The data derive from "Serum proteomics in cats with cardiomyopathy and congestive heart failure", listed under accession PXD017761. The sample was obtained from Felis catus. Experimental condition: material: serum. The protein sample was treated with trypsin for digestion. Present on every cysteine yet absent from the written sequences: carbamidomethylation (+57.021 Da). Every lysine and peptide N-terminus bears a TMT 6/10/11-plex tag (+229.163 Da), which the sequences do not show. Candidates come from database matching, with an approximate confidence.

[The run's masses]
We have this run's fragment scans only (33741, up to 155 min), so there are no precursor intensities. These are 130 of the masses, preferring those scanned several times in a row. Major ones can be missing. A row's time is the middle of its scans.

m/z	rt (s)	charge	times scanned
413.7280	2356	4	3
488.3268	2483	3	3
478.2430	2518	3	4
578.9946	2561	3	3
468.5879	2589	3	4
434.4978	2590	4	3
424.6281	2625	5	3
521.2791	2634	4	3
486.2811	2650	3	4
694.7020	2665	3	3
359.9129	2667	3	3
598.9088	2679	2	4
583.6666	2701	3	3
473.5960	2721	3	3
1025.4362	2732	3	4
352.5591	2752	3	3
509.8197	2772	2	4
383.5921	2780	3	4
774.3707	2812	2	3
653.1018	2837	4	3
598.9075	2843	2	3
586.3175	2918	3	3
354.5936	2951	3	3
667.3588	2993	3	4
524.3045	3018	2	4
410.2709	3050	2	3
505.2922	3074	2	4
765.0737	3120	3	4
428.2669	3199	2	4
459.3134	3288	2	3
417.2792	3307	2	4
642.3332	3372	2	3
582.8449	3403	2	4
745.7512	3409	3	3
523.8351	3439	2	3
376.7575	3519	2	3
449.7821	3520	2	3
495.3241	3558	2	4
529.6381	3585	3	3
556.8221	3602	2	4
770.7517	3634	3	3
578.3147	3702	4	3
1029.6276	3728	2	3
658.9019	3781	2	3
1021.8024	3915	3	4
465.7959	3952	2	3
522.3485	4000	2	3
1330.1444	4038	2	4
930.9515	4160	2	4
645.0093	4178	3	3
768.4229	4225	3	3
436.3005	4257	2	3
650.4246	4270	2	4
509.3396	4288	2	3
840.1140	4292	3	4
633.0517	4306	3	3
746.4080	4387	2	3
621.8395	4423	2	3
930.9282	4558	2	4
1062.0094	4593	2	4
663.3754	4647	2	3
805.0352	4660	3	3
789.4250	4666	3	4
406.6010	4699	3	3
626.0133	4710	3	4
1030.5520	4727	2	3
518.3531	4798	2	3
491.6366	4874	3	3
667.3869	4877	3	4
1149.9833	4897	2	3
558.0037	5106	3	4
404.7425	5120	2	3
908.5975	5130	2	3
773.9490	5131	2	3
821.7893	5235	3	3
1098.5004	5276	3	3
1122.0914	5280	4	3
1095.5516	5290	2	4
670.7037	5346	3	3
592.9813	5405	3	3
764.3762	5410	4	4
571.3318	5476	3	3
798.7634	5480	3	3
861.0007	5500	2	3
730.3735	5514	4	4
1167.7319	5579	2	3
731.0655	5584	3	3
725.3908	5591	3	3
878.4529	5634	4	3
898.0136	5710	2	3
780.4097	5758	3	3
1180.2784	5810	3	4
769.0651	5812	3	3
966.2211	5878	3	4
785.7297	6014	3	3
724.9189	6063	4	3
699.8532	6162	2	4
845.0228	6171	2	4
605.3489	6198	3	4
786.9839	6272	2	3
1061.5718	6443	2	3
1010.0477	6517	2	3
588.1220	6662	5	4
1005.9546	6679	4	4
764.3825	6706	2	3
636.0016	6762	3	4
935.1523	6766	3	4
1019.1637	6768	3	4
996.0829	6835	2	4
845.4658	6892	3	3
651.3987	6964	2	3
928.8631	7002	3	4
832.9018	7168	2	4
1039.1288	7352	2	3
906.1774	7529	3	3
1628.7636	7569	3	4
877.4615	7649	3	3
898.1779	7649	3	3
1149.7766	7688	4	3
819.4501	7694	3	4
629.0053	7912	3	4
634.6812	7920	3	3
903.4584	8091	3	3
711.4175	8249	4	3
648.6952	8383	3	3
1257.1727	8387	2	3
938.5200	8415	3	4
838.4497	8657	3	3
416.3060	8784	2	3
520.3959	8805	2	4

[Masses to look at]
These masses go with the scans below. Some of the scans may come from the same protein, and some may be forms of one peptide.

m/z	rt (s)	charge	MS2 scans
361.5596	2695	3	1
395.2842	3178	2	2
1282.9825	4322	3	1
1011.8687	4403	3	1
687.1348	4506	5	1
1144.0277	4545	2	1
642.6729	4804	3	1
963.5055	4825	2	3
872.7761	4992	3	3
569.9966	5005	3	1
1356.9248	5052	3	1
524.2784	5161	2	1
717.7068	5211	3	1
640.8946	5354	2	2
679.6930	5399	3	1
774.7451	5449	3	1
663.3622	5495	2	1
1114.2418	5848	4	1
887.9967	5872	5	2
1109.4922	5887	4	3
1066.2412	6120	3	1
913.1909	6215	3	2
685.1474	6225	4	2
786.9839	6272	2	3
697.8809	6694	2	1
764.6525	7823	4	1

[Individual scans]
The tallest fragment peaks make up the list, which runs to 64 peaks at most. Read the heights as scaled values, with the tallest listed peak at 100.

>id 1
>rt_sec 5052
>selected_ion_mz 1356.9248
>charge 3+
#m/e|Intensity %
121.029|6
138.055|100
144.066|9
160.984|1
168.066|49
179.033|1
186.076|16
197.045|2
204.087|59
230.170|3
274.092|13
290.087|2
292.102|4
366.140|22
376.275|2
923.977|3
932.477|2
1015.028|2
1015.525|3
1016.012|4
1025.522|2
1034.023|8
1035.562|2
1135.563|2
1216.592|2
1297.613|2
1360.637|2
Best hit: no peptide assigned

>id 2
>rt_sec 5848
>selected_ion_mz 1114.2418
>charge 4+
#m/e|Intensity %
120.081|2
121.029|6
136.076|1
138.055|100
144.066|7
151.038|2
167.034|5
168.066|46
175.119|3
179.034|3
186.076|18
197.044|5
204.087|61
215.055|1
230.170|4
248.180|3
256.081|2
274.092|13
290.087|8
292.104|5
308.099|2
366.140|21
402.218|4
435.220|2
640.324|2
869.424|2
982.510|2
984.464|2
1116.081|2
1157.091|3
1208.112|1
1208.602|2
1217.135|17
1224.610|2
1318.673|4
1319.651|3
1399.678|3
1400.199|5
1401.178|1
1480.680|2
Best hit: GDTHTQILEGLGFNLTER with an N-glycan of about 2223 Da, composition not settled, taking the precursor as the M+1 isotope peak, high, 90%
Source protein: Serpin domain-containing protein (SERPINA4, A0ABI7Y024)
Identified fragments: imm. F at 120.08; HexNAc fragment oxonium at 138.06; HexNAc fragment oxonium at 144.07; HexNAc-2H2O oxonium at 168.07; y_1 at 175.12; HexNAc-H2O oxonium at 186.08; HexNAc oxonium at 204.09; cleaved tag at 230.17; HexHexNAc oxonium at 366.14; b_2 at 402.22; b_6 2+ at 435.22; b_4 at 640.32; b_6 at 869.42; b_7 at 982.51; Y1 2+ at 1217.14; Y2 2+ at 1318.67; Y3 2+ at 1399.68

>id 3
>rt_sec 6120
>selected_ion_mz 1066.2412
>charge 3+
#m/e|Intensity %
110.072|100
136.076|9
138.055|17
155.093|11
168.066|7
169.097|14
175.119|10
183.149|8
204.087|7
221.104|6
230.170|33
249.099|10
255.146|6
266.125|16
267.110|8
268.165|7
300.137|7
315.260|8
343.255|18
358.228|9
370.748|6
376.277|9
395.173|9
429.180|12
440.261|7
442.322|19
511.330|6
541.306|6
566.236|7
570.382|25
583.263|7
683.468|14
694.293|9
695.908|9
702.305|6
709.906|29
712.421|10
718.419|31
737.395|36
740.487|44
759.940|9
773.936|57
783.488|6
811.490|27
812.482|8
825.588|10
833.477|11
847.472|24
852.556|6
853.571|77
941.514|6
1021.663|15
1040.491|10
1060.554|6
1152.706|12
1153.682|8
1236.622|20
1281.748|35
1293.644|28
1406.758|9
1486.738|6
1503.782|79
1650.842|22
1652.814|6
Best hit: LVQLGLPAMEHQFPLGPVTSDTQGLYR, moderate, 75%; alternatively something else, very low, 25%
Identified fragments: imm. H at 110.07; imm. Y at 136.08; int(PA) at 169.10; y_1 at 175.12; cleaved tag at 230.17; int(EH-H2O) at 249.10; int(HQ) at 266.13; int(EH) at 267.11; int(GLP) at 268.17; int(PAM) at 300.14; a_1 at 315.26; b_1 at 343.26; int(PAME) at 429.18; b_2 at 442.32; int(PAMEH) at 566.24; b_3 at 570.38; b_4 at 683.47; b_11 2+ at 709.91; y_6 at 737.40; b_5 at 740.49; b_12 2+ at 773.94; b_13 2+ at 847.47; b_6 at 853.57; b_8 at 1021.66; b_9 at 1152.71; y_11 at 1236.62; b_10 at 1281.75; y_12 at 1293.64; y_14 at 1503.78; y_15 at 1650.84

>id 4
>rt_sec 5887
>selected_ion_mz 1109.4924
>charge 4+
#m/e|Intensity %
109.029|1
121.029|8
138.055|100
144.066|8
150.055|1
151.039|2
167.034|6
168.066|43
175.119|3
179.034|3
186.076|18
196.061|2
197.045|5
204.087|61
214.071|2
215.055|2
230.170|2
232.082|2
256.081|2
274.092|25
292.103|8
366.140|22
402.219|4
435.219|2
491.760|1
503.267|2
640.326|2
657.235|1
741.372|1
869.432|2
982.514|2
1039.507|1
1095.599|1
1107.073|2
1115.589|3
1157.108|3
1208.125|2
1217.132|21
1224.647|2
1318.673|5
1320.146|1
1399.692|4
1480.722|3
Best hit: GDTHTQILEGLGFN(HexNAc4Hex5NeuAc2)LTER, high, 90%
Source protein: Serpin domain-containing protein (SERPINA4, A0ABI7Y024)
Identified fragments: HexNAc fragment oxonium at 138.06; HexNAc fragment oxonium at 144.07; HexNAc-2H2O oxonium at 168.07; y_1 at 175.12; HexNAc-H2O oxonium at 186.08; HexNAc oxonium at 204.09; cleaved tag at 230.17; NeuAc-H2O oxonium at 274.09; NeuAc oxonium at 292.10; HexHexNAc oxonium at 366.14; b_2 at 402.22; b_6 2+ at 435.22; b_7 2+ at 491.76; b_3 at 503.27; b_4 at 640.33; HexHexNAcNeuAc oxonium at 657.24; b_5 at 741.37; b_6 at 869.43; b_7 at 982.51; b_8 at 1095.60; Y0 2+ at 1115.59; Y1 2+ at 1217.13; b_9 at 1224.65; Y2 2+ at 1318.67; Y3 2+ at 1399.69; Y4 2+ at 1480.72

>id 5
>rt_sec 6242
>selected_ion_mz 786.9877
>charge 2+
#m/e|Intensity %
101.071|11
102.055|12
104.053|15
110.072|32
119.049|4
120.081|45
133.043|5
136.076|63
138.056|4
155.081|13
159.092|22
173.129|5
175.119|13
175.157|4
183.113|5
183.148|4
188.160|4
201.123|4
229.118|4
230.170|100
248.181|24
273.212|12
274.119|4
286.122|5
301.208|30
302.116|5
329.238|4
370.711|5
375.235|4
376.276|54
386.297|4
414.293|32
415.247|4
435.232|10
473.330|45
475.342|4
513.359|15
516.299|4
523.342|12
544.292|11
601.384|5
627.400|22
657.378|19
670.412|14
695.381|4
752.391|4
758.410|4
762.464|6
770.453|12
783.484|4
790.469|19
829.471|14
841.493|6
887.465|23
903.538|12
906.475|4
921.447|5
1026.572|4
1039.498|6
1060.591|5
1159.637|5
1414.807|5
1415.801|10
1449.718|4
Best hit: ALVNYIFFK, high, 90%
Source protein: Serpin domain-containing protein (SERPINA4, A0ABI7Y024)
Identified fragments: imm. F at 120.08; imm. Y at 136.08; cleaved tag at 230.17; a_1 at 273.21; b_1 at 301.21; y_1 at 376.28; a_2 at 386.30; b_2 at 414.29; b_3 at 513.36; y_2 at 523.34; b_4 at 627.40; y_3 at 670.41; a_5 at 762.46; y_4 at 783.48; b_5 at 790.47; b_6 at 903.54; y_6 at 1060.59

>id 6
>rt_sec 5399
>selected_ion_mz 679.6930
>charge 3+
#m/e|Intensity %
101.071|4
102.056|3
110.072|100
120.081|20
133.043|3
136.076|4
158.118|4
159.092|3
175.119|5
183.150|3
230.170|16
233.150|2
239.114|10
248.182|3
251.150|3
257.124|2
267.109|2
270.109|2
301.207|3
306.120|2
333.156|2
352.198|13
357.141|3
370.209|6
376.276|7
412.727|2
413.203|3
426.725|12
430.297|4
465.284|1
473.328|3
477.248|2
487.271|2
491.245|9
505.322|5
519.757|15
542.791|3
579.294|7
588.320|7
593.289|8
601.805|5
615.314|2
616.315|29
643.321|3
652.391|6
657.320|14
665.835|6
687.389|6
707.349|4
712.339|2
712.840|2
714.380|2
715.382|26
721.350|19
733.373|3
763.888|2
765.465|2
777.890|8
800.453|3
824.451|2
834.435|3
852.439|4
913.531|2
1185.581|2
Best hit: AEGEVHEGFQQLLHTL, very high, 99%
Source protein: Serpin domain-containing protein (SERPINA4, A0ABI7Y024)
Identified fragments: imm. Q at 101.07; imm. E at 102.06; imm. H at 110.07; imm. F at 120.08; cleaved tag at 230.17; y_2 at 233.15; int(HT) at 239.11; int(LH) at 251.15; int(QQ) at 257.12; int(HE) at 267.11; b_1 at 301.21; int(GFQ) at 333.16; y_3-H2O at 352.20; y_3 at 370.21; b_6 2+ at 426.73; y_4-H2O at 465.28; b_3 at 487.27; b_7 2+ at 491.25; b_8 2+ at 519.76; a_4 at 588.32; b_9 2+ at 593.29; b_4 at 616.32; b_10 2+ at 657.32; a_5 at 687.39; b_11-H2O 2+ at 712.34; b_11-NH3 2+ at 712.84; b_5 at 715.38; b_11 2+ at 721.35; b_12 2+ at 777.89; a_6 at 824.45; b_13 2+ at 834.44; b_6 at 852.44; b_9 at 1185.58

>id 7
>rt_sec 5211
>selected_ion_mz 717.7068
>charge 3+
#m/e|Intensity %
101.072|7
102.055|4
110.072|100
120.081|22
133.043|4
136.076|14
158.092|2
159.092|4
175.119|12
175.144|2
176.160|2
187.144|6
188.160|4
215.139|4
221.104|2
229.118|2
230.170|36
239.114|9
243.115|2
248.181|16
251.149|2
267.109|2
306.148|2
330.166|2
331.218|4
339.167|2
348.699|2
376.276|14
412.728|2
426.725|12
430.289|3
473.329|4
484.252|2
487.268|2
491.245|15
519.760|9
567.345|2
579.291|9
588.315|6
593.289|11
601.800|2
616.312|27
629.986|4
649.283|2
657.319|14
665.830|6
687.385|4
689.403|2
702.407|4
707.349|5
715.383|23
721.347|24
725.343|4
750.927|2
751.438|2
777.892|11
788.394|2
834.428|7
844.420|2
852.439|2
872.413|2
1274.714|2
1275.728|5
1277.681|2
Against scan 6, the neutral mass is about 114.04 Da heavier. The peaks in common include that scan's b_6 2+, b_7 2+, b_8 2+, b_9 2+, b_10 2+, b_11 2+, b_12 2+ and b_13 2+. Shifted by that mass: that scan's y_3 to 484.25 (y_4 here).
Best hit: AEGEVHEGFQQLLHTLN, very high, 99%
Source protein: Serpin domain-containing protein (SERPINA4, A0ABI7Y024)
Identified fragments: imm. Q at 101.07; imm. E at 102.06; imm. H at 110.07; imm. F at 120.08; int(TL-CO) at 187.14; int(TL) at 215.14; int(HT-H2O) at 221.10; y_2-NH3 at 229.12; cleaved tag at 230.17; int(HT) at 239.11; int(LH) at 251.15; int(HE) at 267.11; y_3-NH3 at 330.17; b_6 2+ at 426.73; y_4 at 484.25; b_3 at 487.27; b_7 2+ at 491.25; b_8 2+ at 519.76; a_4 at 588.32; b_9 2+ at 593.29; b_4 at 616.31; b_10 2+ at 657.32; a_5 at 687.39; b_5 at 715.38; b_11 2+ at 721.35; b_12 2+ at 777.89; b_13 2+ at 834.43; b_6 at 852.44

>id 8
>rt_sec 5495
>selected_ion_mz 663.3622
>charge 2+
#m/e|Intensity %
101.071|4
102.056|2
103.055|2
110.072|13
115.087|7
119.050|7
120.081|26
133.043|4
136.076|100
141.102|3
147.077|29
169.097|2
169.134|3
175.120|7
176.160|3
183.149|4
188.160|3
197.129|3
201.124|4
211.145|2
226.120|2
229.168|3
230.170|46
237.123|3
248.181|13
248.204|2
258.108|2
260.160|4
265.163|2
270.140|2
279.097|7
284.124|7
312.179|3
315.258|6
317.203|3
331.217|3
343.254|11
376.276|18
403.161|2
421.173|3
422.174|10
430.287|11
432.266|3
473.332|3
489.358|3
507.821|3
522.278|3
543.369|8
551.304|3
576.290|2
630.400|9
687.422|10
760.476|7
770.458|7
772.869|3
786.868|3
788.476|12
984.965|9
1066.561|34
Best hit: LSISGTYDLQ, very high, 99%
Source protein: Serpin domain-containing protein (SERPINA4, A0ABI7Y024)
Identified fragments: imm. Q at 101.07; imm. Y at 136.08; y_1 at 147.08; int(SI) at 201.12; cleaved tag at 230.17; y_2 at 260.16; int(YD) at 279.10; a_1 at 315.26; b_1 at 343.25; b_2 at 430.29; b_3 at 543.37; b_4 at 630.40; b_5 at 687.42; a_6 at 760.48; b_6-H2O at 770.46; b_6 at 788.48; b_8 at 1066.56

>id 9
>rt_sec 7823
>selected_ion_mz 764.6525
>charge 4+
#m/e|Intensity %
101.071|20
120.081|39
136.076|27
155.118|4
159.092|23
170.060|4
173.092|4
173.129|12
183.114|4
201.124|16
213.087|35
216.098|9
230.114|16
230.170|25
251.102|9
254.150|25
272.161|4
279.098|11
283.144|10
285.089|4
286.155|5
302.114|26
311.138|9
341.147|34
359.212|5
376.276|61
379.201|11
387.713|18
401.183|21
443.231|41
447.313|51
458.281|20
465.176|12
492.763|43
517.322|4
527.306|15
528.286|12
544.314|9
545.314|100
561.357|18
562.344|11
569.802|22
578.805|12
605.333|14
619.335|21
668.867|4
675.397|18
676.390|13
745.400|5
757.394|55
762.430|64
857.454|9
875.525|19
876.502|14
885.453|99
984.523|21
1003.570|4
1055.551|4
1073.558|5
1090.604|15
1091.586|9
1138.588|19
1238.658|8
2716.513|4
Best hit: EVSPDQVATVVWDYFSQLSNNAK, very high, 99%
Source protein: Apolipoprotein A-IV (APOA4, M3W955)
Identified fragments: imm. Q at 101.07; imm. F at 120.08; imm. Y at 136.08; imm. W at 159.09; int(AT) at 173.09; int(TV-CO) at 173.13; int(TV-H2O) at 183.11; int(TV) at 201.12; int(PD) at 213.09; int(SQ) at 216.10; cleaved tag at 230.17; int(DY-CO) at 251.10; int(VAT-H2O) at 254.15; int(VAT) at 272.16; int(DY) at 279.10; int(YF-CO) at 283.14; int(VW) at 286.16; int(WD) at 302.11; int(YF) at 311.14; int(PDQ) at 341.15; b_1 at 359.21; y_1 at 376.28; int(VWD) at 401.18; y_2 at 447.31; b_2 at 458.28; int(WDY) at 465.18; a_3 at 517.32; b_3-H2O at 527.31; b_3 at 545.31; y_3 at 561.36; y_9 2+ at 619.34; y_4 at 675.40; y_5-NH3 at 745.40; b_5 at 757.39; y_5 at 762.43; a_6 at 857.45; y_6 at 875.53; b_6 at 885.45; b_7 at 984.52; y_7 at 1003.57; b_8 at 1055.55; y_8 at 1090.60; b_9-H2O at 1138.59; b_10-NH3 at 1238.66

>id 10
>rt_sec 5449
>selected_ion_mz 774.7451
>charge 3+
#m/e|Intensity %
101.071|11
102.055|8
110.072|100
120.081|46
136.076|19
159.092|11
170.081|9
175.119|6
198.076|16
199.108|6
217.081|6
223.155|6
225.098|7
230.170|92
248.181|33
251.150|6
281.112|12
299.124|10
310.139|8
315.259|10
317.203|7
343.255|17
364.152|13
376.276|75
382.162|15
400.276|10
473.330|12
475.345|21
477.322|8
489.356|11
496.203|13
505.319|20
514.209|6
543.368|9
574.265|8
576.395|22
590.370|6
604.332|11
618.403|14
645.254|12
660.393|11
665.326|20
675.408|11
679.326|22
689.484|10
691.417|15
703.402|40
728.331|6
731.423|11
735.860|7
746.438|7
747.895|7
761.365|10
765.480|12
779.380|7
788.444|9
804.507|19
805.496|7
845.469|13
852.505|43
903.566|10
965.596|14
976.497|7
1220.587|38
Best hit: LGPYAGGMEDHLSFLEK, very high, 99%
Source protein: Apolipoprotein A-IV (APOA4, M3W955)
Identified fragments: imm. E at 102.06; imm. H at 110.07; imm. F at 120.08; imm. Y at 136.08; int(HL-CO) at 223.16; cleaved tag at 230.17; int(HL) at 251.15; a_1 at 315.26; b_1 at 343.26; y_1 at 376.28; b_2 at 400.28; y_2 at 505.32; y_3 at 618.40; b_4 at 660.39; b_11 2+ at 679.33; b_5 at 731.42; b_12 2+ at 735.86; y_4 at 765.48; b_13 2+ at 779.38; b_6 at 788.44; b_7 at 845.47; y_5 at 852.51; y_6 at 965.60; b_8 at 976.50; b_10 at 1220.59

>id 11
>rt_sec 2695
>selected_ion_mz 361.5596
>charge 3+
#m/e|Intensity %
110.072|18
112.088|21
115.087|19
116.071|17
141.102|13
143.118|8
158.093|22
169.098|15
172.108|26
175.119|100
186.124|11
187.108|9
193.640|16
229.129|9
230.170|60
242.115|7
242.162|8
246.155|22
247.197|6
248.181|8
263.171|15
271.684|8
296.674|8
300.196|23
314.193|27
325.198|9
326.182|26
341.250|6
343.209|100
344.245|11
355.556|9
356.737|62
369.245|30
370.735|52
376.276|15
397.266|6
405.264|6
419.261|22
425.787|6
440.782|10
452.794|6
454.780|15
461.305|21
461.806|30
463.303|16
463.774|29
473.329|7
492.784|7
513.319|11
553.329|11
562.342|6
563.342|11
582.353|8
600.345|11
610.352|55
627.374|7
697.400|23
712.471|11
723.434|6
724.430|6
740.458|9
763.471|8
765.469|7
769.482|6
Best hit: RGSPPLAR, low, 55%; alternatively VSPARPAR, very low, 5%; alternatively something else, low, 40%
Source protein: Uncharacterized protein (H1-8, A0ABI7Y2M8), if the peptide is right
Identified fragments (top candidate): imm. R-NH3 at 112.09; y_1-NH3 at 158.09; y_1 at 175.12; b_1 2+ at 193.64; y_2-NH3 at 229.13; cleaved tag at 230.17; int(GSP) at 242.12; y_2 at 246.16; b_4 2+ at 314.19; precursor-H2O 3+ at 355.56; b_6 2+ at 419.26; b_7 2+ at 454.78; b_4-NH3 at 610.35; b_4 at 627.37; y_7 at 697.40; b_5 at 724.43

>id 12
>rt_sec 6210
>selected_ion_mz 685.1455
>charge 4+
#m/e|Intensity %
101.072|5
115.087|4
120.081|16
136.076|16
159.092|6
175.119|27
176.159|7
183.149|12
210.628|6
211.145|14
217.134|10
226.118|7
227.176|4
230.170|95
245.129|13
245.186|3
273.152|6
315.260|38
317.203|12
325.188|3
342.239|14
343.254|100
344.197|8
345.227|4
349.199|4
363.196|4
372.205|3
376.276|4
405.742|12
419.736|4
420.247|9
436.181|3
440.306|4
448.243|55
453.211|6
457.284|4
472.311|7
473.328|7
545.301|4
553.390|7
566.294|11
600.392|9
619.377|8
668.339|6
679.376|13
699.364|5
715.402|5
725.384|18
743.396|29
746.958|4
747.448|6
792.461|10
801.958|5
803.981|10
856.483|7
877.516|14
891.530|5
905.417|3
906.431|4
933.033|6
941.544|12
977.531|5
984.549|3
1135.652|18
Best hit: SMPPTIQFNKPFVIILYDR, very high, 99%
Source protein: Serpin domain-containing protein (SERPINA4, A0ABI7Y024)
Identified fragments: imm. Q at 101.07; imm. F at 120.08; imm. Y at 136.08; y_1 at 175.12; int(PF-CO) at 217.13; int(II) at 227.18; cleaved tag at 230.17; int(PF) at 245.13; b_1 at 317.20; int(PFV) at 344.20; a_2 at 420.25; y_3-NH3 at 436.18; b_2 at 448.24; y_3 at 453.21; int(PFVI) at 457.28; int(NK) at 472.31; b_3 at 545.30; y_4 at 566.29; int(FNK) at 619.38; y_5 at 679.38; a_5 at 715.40; b_5-H2O at 725.38; b_5 at 743.40; y_10 2+ at 746.96; y_6 at 792.46; b_10 2+ at 801.96; y_11 2+ at 803.98; b_6 at 856.48; y_12 2+ at 877.52; y_7 at 891.53; y_13-NH3 2+ at 933.03; y_13 2+ at 941.54; y_9 at 1135.65

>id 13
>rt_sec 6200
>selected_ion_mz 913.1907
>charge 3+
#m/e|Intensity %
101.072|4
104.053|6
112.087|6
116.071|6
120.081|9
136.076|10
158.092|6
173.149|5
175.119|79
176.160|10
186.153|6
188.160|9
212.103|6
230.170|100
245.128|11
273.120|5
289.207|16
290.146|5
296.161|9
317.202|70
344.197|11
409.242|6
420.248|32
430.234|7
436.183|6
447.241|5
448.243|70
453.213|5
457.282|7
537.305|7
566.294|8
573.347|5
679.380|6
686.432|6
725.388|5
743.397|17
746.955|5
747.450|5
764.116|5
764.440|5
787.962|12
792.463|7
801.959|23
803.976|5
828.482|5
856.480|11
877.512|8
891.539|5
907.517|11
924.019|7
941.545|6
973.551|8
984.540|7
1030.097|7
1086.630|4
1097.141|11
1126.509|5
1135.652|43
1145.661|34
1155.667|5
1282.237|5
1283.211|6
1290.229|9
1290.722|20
Same neutral mass as scan 12, at another charge and at about the same time. Recurring here: scan 12's y_5, y_6, y_7, y_9, y_10 2+, y_11 2+, y_12 2+ and y_13 2+.
Best hit: SMPPTIQFNKPFVIILYDR, very high, 99%
Source protein: Serpin domain-containing protein (SERPINA4, A0ABI7Y024)
Identified fragments: imm. Q at 101.07; imm. M at 104.05; imm. R-NH3 at 112.09; imm. F at 120.08; imm. Y at 136.08; y_1-NH3 at 158.09; y_1 at 175.12; cleaved tag at 230.17; int(PF) at 245.13; y_2-NH3 at 273.12; a_1 at 289.21; y_2 at 290.15; int(PPT) at 296.16; b_1 at 317.20; int(PFV) at 344.20; int(PPTI) at 409.24; a_2 at 420.25; b_2-H2O at 430.23; y_3-NH3 at 436.18; b_2 at 448.24; y_3 at 453.21; int(PFVI) at 457.28; int(PPTIQ) at 537.31; y_4 at 566.29; y_5 at 679.38; b_5-H2O at 725.39; b_5 at 743.40; y_10 2+ at 746.96; y_10 2+ isotope at 747.45; y_17 3+ at 764.12; y_6 at 792.46; b_10 2+ at 801.96; y_11 2+ at 803.98; a_6 at 828.48; b_6 at 856.48; y_12 2+ at 877.51; y_7 at 891.54; precursor-NH3 3+ at 907.52; b_12 2+ at 924.02; y_13 2+ at 941.55; b_13 2+ at 973.55; b_7 at 984.54; b_14 2+ at 1030.10; b_15 2+ at 1086.63; y_16 2+ at 1097.14; y_9 at 1135.65; y_17 2+ at 1145.66; b_18 2+ at 1282.24

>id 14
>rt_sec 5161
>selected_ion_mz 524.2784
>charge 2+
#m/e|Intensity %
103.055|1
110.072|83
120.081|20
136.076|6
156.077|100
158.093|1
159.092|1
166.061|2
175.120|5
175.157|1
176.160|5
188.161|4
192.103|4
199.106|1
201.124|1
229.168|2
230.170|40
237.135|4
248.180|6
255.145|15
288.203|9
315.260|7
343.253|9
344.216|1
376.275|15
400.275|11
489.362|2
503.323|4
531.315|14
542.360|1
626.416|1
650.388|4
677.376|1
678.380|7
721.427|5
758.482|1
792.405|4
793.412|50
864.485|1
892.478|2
Best hit: LGMFDVH, very high, 98%
Source protein: Serpin domain-containing protein (SERPINA4, A0ABI7Y024)
Identified fragments: imm. H at 110.07; imm. F at 120.08; y_1 at 156.08; cleaved tag at 230.17; y_2-H2O at 237.14; y_2 at 255.15; a_1 at 315.26; b_1 at 343.25; b_2 at 400.28; a_3 at 503.32; b_3 at 531.32; a_4 at 650.39; b_4 at 678.38; b_5 at 793.41; a_6 at 864.49; b_6 at 892.48

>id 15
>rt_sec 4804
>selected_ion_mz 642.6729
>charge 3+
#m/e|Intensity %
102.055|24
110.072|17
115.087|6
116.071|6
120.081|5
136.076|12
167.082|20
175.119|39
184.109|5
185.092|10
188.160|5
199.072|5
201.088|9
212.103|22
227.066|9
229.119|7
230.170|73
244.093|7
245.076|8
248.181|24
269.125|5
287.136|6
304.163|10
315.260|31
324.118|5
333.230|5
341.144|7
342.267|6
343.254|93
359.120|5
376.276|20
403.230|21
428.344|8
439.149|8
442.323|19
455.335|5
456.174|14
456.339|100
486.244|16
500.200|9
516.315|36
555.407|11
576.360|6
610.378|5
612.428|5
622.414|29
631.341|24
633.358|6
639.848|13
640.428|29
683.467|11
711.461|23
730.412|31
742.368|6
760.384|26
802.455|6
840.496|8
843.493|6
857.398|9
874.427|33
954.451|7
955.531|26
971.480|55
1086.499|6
Best hit: IIPSAEDPNEDIVER, very high, 99%
Source protein: Joining chain of multimeric IgA and IgM (AK6, A0ABI7X8W1)
Identified fragments: imm. E at 102.06; int(PS-H2O) at 167.08; y_1 at 175.12; int(PN-CO) at 184.11; int(PS) at 185.09; int(AE) at 201.09; int(PN) at 212.10; int(ED-H2O) at 227.07; int(DI) at 229.12; cleaved tag at 230.17; int(NE) at 244.09; int(ED) at 245.08; y_2-NH3 at 287.14; y_2 at 304.16; a_1 at 315.26; int(PNE) at 341.14; b_1 at 343.25; int(NED) at 359.12; y_3 at 403.23; a_2 at 428.34; int(EDPN) at 456.17; b_2 at 456.34; y_8 2+ at 486.24; int(PSAED) at 500.20; y_4 at 516.32; a_4 at 612.43; b_4-H2O at 622.41; y_5 at 631.34; b_4 at 640.43; a_5 at 683.47; b_5 at 711.46; y_6-H2O at 742.37; y_6 at 760.38; b_6 at 840.50; y_7-NH3 at 857.40; y_7 at 874.43; y_8-NH3 at 954.45; b_7 at 955.53; y_8 at 971.48; y_9 at 1086.50

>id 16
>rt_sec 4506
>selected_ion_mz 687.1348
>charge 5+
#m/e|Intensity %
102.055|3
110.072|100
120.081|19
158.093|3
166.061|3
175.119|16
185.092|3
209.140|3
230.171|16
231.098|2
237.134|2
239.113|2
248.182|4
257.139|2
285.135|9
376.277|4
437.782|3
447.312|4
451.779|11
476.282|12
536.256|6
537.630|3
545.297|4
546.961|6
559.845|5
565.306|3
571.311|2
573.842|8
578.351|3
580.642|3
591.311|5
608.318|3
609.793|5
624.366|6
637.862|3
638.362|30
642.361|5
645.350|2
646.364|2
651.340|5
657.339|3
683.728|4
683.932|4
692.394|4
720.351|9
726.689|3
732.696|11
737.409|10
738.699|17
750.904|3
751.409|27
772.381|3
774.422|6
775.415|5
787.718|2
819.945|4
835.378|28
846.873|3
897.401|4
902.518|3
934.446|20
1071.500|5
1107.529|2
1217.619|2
Best hit: WEKPFEPEHTTEEDFHVDEDTTVR, very high, 99%
Source protein: Serpin domain-containing protein (SERPINA4, A0ABI7Y024)
Identified fragments: imm. E at 102.06; imm. H at 110.07; imm. F at 120.08; y_1-NH3 at 158.09; y_1 at 175.12; int(HV-CO) at 209.14; cleaved tag at 230.17; int(TE) at 231.10; int(HV) at 237.13; int(HT) at 239.11; int(FH-CO) at 257.14; int(FH) at 285.14; b_3 2+ at 451.78; y_4 at 476.28; y_9 2+ at 536.26; b_2 at 545.30; b_9 3+ at 546.96; b_5 2+ at 573.84; b_10 3+ at 580.64; y_5 at 591.31; y_10 2+ at 609.79; b_6 2+ at 638.36; b_12 3+ at 657.34; precursor-NH3 5+ at 683.73; precursor-NH3 5+ isotope at 683.93; y_6 at 720.35; b_14 3+ at 738.70; b_8 2+ at 751.41; b_15 3+ at 787.72; b_9 2+ at 819.95; y_7 at 835.38; y_14 2+ at 846.87; y_15 2+ at 897.40; y_8 at 934.45; y_9 at 1071.50; b_14 2+ at 1107.53

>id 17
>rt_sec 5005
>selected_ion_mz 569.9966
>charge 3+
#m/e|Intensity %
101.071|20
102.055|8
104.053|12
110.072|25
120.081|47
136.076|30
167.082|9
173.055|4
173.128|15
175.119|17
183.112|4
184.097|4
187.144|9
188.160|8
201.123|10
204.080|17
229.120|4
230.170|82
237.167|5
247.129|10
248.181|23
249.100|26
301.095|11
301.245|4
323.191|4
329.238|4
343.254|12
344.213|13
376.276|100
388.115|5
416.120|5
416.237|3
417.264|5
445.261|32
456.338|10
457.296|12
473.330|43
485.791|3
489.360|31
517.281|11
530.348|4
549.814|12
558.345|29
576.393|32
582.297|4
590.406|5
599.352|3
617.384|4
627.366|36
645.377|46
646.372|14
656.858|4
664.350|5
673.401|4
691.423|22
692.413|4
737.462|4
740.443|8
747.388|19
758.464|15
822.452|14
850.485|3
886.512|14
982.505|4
Best hit: NTLSLQMDSLK, moderate, 75%; alternatively something else, very low, 25%
Identified fragments: imm. Q at 101.07; imm. M at 104.05; int(LS-CO) at 173.13; int(LS-H2O) at 183.11; int(LS) at 201.12; cleaved tag at 230.17; b_1 at 344.21; y_1 at 376.28; a_2 at 417.26; b_2 at 445.26; y_2 at 489.36; a_3 at 530.35; b_3 at 558.35; y_3 at 576.39; a_4 at 617.38; b_4-H2O at 627.37; b_4 at 645.38; y_4 at 691.42; b_5-H2O at 740.44; b_5 at 758.46; y_5 at 822.45; b_6 at 886.51

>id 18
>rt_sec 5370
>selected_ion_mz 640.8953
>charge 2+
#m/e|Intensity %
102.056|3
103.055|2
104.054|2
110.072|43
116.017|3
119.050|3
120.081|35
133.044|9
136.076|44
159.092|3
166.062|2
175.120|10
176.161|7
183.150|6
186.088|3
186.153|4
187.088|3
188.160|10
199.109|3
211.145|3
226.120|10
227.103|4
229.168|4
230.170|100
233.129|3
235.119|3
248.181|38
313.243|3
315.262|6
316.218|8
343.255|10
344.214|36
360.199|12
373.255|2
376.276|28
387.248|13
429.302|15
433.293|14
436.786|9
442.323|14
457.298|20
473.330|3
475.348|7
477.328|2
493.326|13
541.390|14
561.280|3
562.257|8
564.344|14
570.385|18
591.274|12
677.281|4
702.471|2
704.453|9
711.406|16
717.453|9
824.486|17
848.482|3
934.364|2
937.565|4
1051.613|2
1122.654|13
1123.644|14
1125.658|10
Best hit: NILFMGK, very high, 99%
Source protein: Serpin domain-containing protein (SERPINA4, A0ABI7Y024)
Identified fragments: imm. M at 104.05; imm. F at 120.08; cleaved tag at 230.17; a_1 at 316.22; b_1 at 344.21; y_1 at 376.28; a_2 at 429.30; y_2 at 433.29; b_2 at 457.30; y_3 at 564.34; b_3 at 570.39; y_4 at 711.41; b_4 at 717.45; y_5 at 824.49; b_5 at 848.48; y_6 at 937.57

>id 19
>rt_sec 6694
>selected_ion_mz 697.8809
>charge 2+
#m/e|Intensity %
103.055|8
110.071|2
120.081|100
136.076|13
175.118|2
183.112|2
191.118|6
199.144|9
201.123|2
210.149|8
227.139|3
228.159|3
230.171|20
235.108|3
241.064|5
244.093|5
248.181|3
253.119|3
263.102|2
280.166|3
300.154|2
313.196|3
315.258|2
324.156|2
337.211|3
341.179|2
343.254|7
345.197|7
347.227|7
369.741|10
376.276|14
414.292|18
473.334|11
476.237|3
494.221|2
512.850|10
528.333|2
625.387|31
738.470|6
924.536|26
Best hit: IAPNLADFAFS, very high, 99%
Source protein: Serpin domain-containing protein (SERPINA4, A0ABI7Y024)
Identified fragments: imm. F at 120.08; cleaved tag at 230.17; y_2-H2O at 235.11; y_2 at 253.12; int(DF) at 263.10; int(LAD) at 300.15; a_1 at 315.26; y_3 at 324.16; b_1 at 343.25; b_2 at 414.29; b_4 at 625.39; b_5 at 738.47; b_7 at 924.54

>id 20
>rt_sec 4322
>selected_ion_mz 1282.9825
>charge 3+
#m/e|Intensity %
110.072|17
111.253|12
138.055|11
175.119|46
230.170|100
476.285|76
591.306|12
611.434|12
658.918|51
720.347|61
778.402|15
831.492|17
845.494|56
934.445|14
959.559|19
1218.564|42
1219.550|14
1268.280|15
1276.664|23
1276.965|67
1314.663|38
Best hit: GKWEKPFEPEHTTEEDFHVDEDTTVR at M+1, high, 90%
Source protein: Serpin domain-containing protein (SERPINA4, A0ABI7Y024)
Identified fragments: imm. H at 110.07; y_1 at 175.12; cleaved tag at 230.17; y_4 at 476.29; y_5 at 591.31; b_5 2+ at 658.92; y_6 at 720.35; b_8 2+ at 845.49; y_8 at 934.45; b_4 at 959.56; y_10 at 1218.56; precursor-H2O 3+ at 1276.66; precursor-NH3 3+ at 1276.97; b_16 2+ at 1314.66

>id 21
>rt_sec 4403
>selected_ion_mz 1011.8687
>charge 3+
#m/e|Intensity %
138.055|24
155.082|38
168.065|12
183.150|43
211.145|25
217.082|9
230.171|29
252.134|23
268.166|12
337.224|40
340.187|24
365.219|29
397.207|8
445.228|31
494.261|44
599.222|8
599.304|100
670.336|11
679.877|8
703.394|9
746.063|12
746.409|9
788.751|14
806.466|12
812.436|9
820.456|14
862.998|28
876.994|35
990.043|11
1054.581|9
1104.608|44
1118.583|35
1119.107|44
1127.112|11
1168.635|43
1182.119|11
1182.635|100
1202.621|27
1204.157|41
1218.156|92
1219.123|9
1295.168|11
Best hit: EKENQDRPLALPEQEQAPGPLES, high, 90%
Source protein: Apolipoprotein A-IV (APOA4, M3W955)
Identified fragments: int(PG) at 155.08; int(PL) at 211.15; y_2-H2O at 217.08; cleaved tag at 230.17; int(PGP) at 252.13; int(GPL) at 268.17; int(PGPL) at 365.22; int(GPLE) at 397.21; y_4 at 445.23; int(PGPLE) at 494.26; y_6 at 599.30; y_7 at 670.34; b_7 2+ at 679.88; b_10 2+ at 820.46; b_11 2+ at 876.99; b_13 2+ at 990.04; b_15 2+ at 1118.58; b_16 2+ at 1182.64; b_6 at 1202.62; b_17 2+ at 1218.16; b_19 2+ at 1295.17

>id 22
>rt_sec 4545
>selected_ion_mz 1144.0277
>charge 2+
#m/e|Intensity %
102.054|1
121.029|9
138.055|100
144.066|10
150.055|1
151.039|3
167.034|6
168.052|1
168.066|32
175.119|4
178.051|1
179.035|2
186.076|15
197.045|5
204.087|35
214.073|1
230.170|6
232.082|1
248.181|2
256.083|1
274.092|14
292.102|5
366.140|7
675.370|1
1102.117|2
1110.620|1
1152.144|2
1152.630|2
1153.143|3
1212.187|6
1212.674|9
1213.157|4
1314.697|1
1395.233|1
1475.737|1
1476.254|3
Best hit: no reliable match

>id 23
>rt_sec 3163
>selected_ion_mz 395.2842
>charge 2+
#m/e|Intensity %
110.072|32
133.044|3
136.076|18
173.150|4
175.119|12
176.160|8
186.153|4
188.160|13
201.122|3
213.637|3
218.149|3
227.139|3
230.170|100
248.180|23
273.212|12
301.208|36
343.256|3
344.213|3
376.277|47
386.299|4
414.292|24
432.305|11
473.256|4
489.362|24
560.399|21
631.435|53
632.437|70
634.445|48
Best hit: no peptide assigned

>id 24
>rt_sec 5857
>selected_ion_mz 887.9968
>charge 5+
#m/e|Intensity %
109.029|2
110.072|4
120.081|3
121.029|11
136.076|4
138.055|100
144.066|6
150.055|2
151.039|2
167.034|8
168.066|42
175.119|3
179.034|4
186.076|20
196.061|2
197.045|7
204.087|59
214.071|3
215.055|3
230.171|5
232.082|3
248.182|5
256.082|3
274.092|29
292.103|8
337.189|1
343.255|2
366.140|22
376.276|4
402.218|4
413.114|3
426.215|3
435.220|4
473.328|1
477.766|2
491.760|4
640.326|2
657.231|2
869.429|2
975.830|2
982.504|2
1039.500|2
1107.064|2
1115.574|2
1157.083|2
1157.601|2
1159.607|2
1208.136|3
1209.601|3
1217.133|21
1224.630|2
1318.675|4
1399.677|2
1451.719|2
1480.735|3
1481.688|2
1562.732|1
Best hit: GDTHTQILEGLGFN(HexNAc4Hex5NeuAc2)LTER at M+1, high, 90%
Source protein: Serpin domain-containing protein (SERPINA4, A0ABI7Y024)
Identified fragments: imm. H at 110.07; imm. F at 120.08; HexNAc fragment oxonium at 138.06; HexNAc fragment oxonium at 144.07; HexNAc-2H2O oxonium at 168.07; y_1 at 175.12; HexNAc-H2O oxonium at 186.08; HexNAc oxonium at 204.09; cleaved tag at 230.17; NeuAc-H2O oxonium at 274.09; NeuAc oxonium at 292.10; HexHexNAc oxonium at 366.14; b_2 at 402.22; b_6-H2O 2+ at 426.22; b_6 2+ at 435.22; b_7 2+ at 491.76; b_4 at 640.33; HexHexNAcNeuAc oxonium at 657.23; b_6 at 869.43; b_7 at 982.50; Y0 2+ at 1115.57; Y1 2+ at 1217.13; b_9 at 1224.63; Y2 2+ at 1318.68; Y3 2+ at 1399.68

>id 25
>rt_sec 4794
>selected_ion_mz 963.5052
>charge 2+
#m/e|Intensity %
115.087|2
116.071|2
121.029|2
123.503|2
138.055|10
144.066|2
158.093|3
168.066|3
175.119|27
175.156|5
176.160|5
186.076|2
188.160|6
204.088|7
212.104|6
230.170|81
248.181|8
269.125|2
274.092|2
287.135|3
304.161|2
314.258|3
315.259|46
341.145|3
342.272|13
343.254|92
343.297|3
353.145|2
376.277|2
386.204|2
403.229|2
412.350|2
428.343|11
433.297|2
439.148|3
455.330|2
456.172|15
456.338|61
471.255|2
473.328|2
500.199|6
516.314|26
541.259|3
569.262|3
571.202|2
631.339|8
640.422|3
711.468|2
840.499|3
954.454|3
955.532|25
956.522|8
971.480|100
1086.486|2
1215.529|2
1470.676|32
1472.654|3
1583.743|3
The same neutral mass as scan 15, in a different charge state and at about the same time. Recurring here: scan 15's b_6, b_7, y_1, y_2, y_3, y_4, y_5 and y_8.
Best hit: IIPSAEDPNEDIVER, very high, 99%
Source protein: Joining chain of multimeric IgA and IgM (AK6, A0ABI7X8W1)
Identified fragments: y_1-NH3 at 158.09; y_1 at 175.12; int(PN) at 212.10; cleaved tag at 230.17; y_2-NH3 at 287.14; y_2 at 304.16; a_1 at 315.26; int(PNE) at 341.15; b_1 at 343.25; y_3-NH3 at 386.20; y_3 at 403.23; a_2 at 428.34; int(EDPN) at 456.17; b_2 at 456.34; int(PSAED) at 500.20; y_4 at 516.31; y_5 at 631.34; b_4 at 640.42; b_5 at 711.47; b_6 at 840.50; y_8-NH3 at 954.45; b_7 at 955.53; y_8 at 971.48; y_10 at 1215.53; y_13 at 1470.68; y_14 at 1583.74

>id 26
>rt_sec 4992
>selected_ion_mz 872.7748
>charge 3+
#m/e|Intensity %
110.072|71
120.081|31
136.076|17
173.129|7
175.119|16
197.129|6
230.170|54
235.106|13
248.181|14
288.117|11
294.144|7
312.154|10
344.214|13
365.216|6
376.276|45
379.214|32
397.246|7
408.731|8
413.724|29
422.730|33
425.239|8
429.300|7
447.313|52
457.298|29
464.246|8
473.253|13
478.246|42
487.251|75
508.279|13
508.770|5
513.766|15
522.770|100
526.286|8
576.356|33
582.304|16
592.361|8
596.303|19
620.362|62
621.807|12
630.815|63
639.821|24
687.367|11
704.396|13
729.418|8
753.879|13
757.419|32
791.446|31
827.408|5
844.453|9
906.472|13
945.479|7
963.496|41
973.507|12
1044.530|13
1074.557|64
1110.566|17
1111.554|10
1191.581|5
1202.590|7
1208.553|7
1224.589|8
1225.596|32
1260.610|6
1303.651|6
Best hit: NLYHSEAFSIN(deam)FGDSQEAK, very high, 98%
Source protein: Serpin domain-containing protein (SERPINA4, A0ABI7Y024)
Identified fragments: imm. H at 110.07; imm. F at 120.08; imm. Y at 136.08; cleaved tag at 230.17; int(FS) at 235.11; int(SEA) at 288.12; b_1 at 344.21; y_1 at 376.28; b_4 2+ at 379.21; b_5-H2O 2+ at 413.72; b_5 2+ at 422.73; a_2 at 429.30; y_2 at 447.31; b_2 at 457.30; b_6-H2O 2+ at 478.25; b_6 2+ at 487.25; b_7-H2O 2+ at 513.77; b_7 2+ at 522.77; y_3 at 576.36; a_3 at 592.36; b_8 2+ at 596.30; b_3 at 620.36; b_9-H2O 2+ at 630.82; b_9 2+ at 639.82; b_11 2+ at 753.88; b_4 at 757.42; y_5 at 791.45; b_12 2+ at 827.41; b_5 at 844.45; y_6 at 906.47; y_7-H2O at 945.48; y_7 at 963.50; b_7 at 1044.53; y_8 at 1110.57; y_9 at 1225.60

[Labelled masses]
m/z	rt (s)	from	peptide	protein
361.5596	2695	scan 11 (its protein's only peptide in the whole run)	RGSPPLAR (uncertain)	H1-8, if the peptide is right (rests on one peptide)
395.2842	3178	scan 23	not assigned	-
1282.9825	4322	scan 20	GKWEKPFEPEHTTEEDFHVDEDTTVR at M+1	SERPINA4
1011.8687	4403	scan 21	EKENQDRPLALPEQEQAPGPLES	APOA4
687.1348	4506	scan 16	WEKPFEPEHTTEEDFHVDEDTTVR	SERPINA4
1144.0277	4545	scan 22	not assigned	-
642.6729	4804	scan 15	IIPSAEDPNEDIVER	AK6
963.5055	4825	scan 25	IIPSAEDPNEDIVER	AK6
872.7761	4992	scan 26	NLYHSEAFSIN(deam)FGDSQEAK	SERPINA4
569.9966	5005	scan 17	NTLSLQMDSLK (uncertain)	-
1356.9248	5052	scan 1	not assigned	-
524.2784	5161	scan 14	LGMFDVH	SERPINA4
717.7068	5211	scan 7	AEGEVHEGFQQLLHTLN	SERPINA4
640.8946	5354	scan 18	NILFMGK	SERPINA4
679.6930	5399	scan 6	AEGEVHEGFQQLLHTL	SERPINA4
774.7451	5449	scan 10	LGPYAGGMEDHLSFLEK	APOA4
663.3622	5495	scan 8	LSISGTYDLQ	SERPINA4
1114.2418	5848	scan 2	GDTHTQILEGLGFNLTER carrying about 2223 Da of N-glycan of unsettled composition, taking the precursor as the M+1 isotope peak	SERPINA4
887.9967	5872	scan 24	GDTHTQILEGLGFN(HexNAc4Hex5NeuAc2)LTER at M+1	SERPINA4
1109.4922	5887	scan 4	GDTHTQILEGLGFN(HexNAc4Hex5NeuAc2)LTER	SERPINA4
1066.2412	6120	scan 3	LVQLGLPAMEHQFPLGPVTSDTQGLYR (uncertain)	-
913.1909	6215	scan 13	SMPPTIQFNKPFVIILYDR	SERPINA4
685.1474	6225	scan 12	SMPPTIQFNKPFVIILYDR	SERPINA4
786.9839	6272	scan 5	ALVNYIFFK	SERPINA4
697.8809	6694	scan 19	IAPNLADFAFS	SERPINA4
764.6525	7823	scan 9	EVSPDQVATVVWDYFSQLSNNAK	APOA4

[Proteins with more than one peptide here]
- Scans 2, 4, 5, 6, 7, 8, 12, 13, 14, 16, 18, 19, 20, 24 and 26: 12 peptides of Serpin domain-containing protein (SERPINA4, A0ABI7Y024). These scans cover residues 117-127, 161-195, 227-245, 274-308, 315-321, 382-391, 450-468 and 472-478 of its 500 residues.
- Scans 9, 10 and 21: 3 peptides of Apolipoprotein A-IV (APOA4, M3W955). These scans cover residues 21-43, 329-345 and 360-382 of its 382 residues.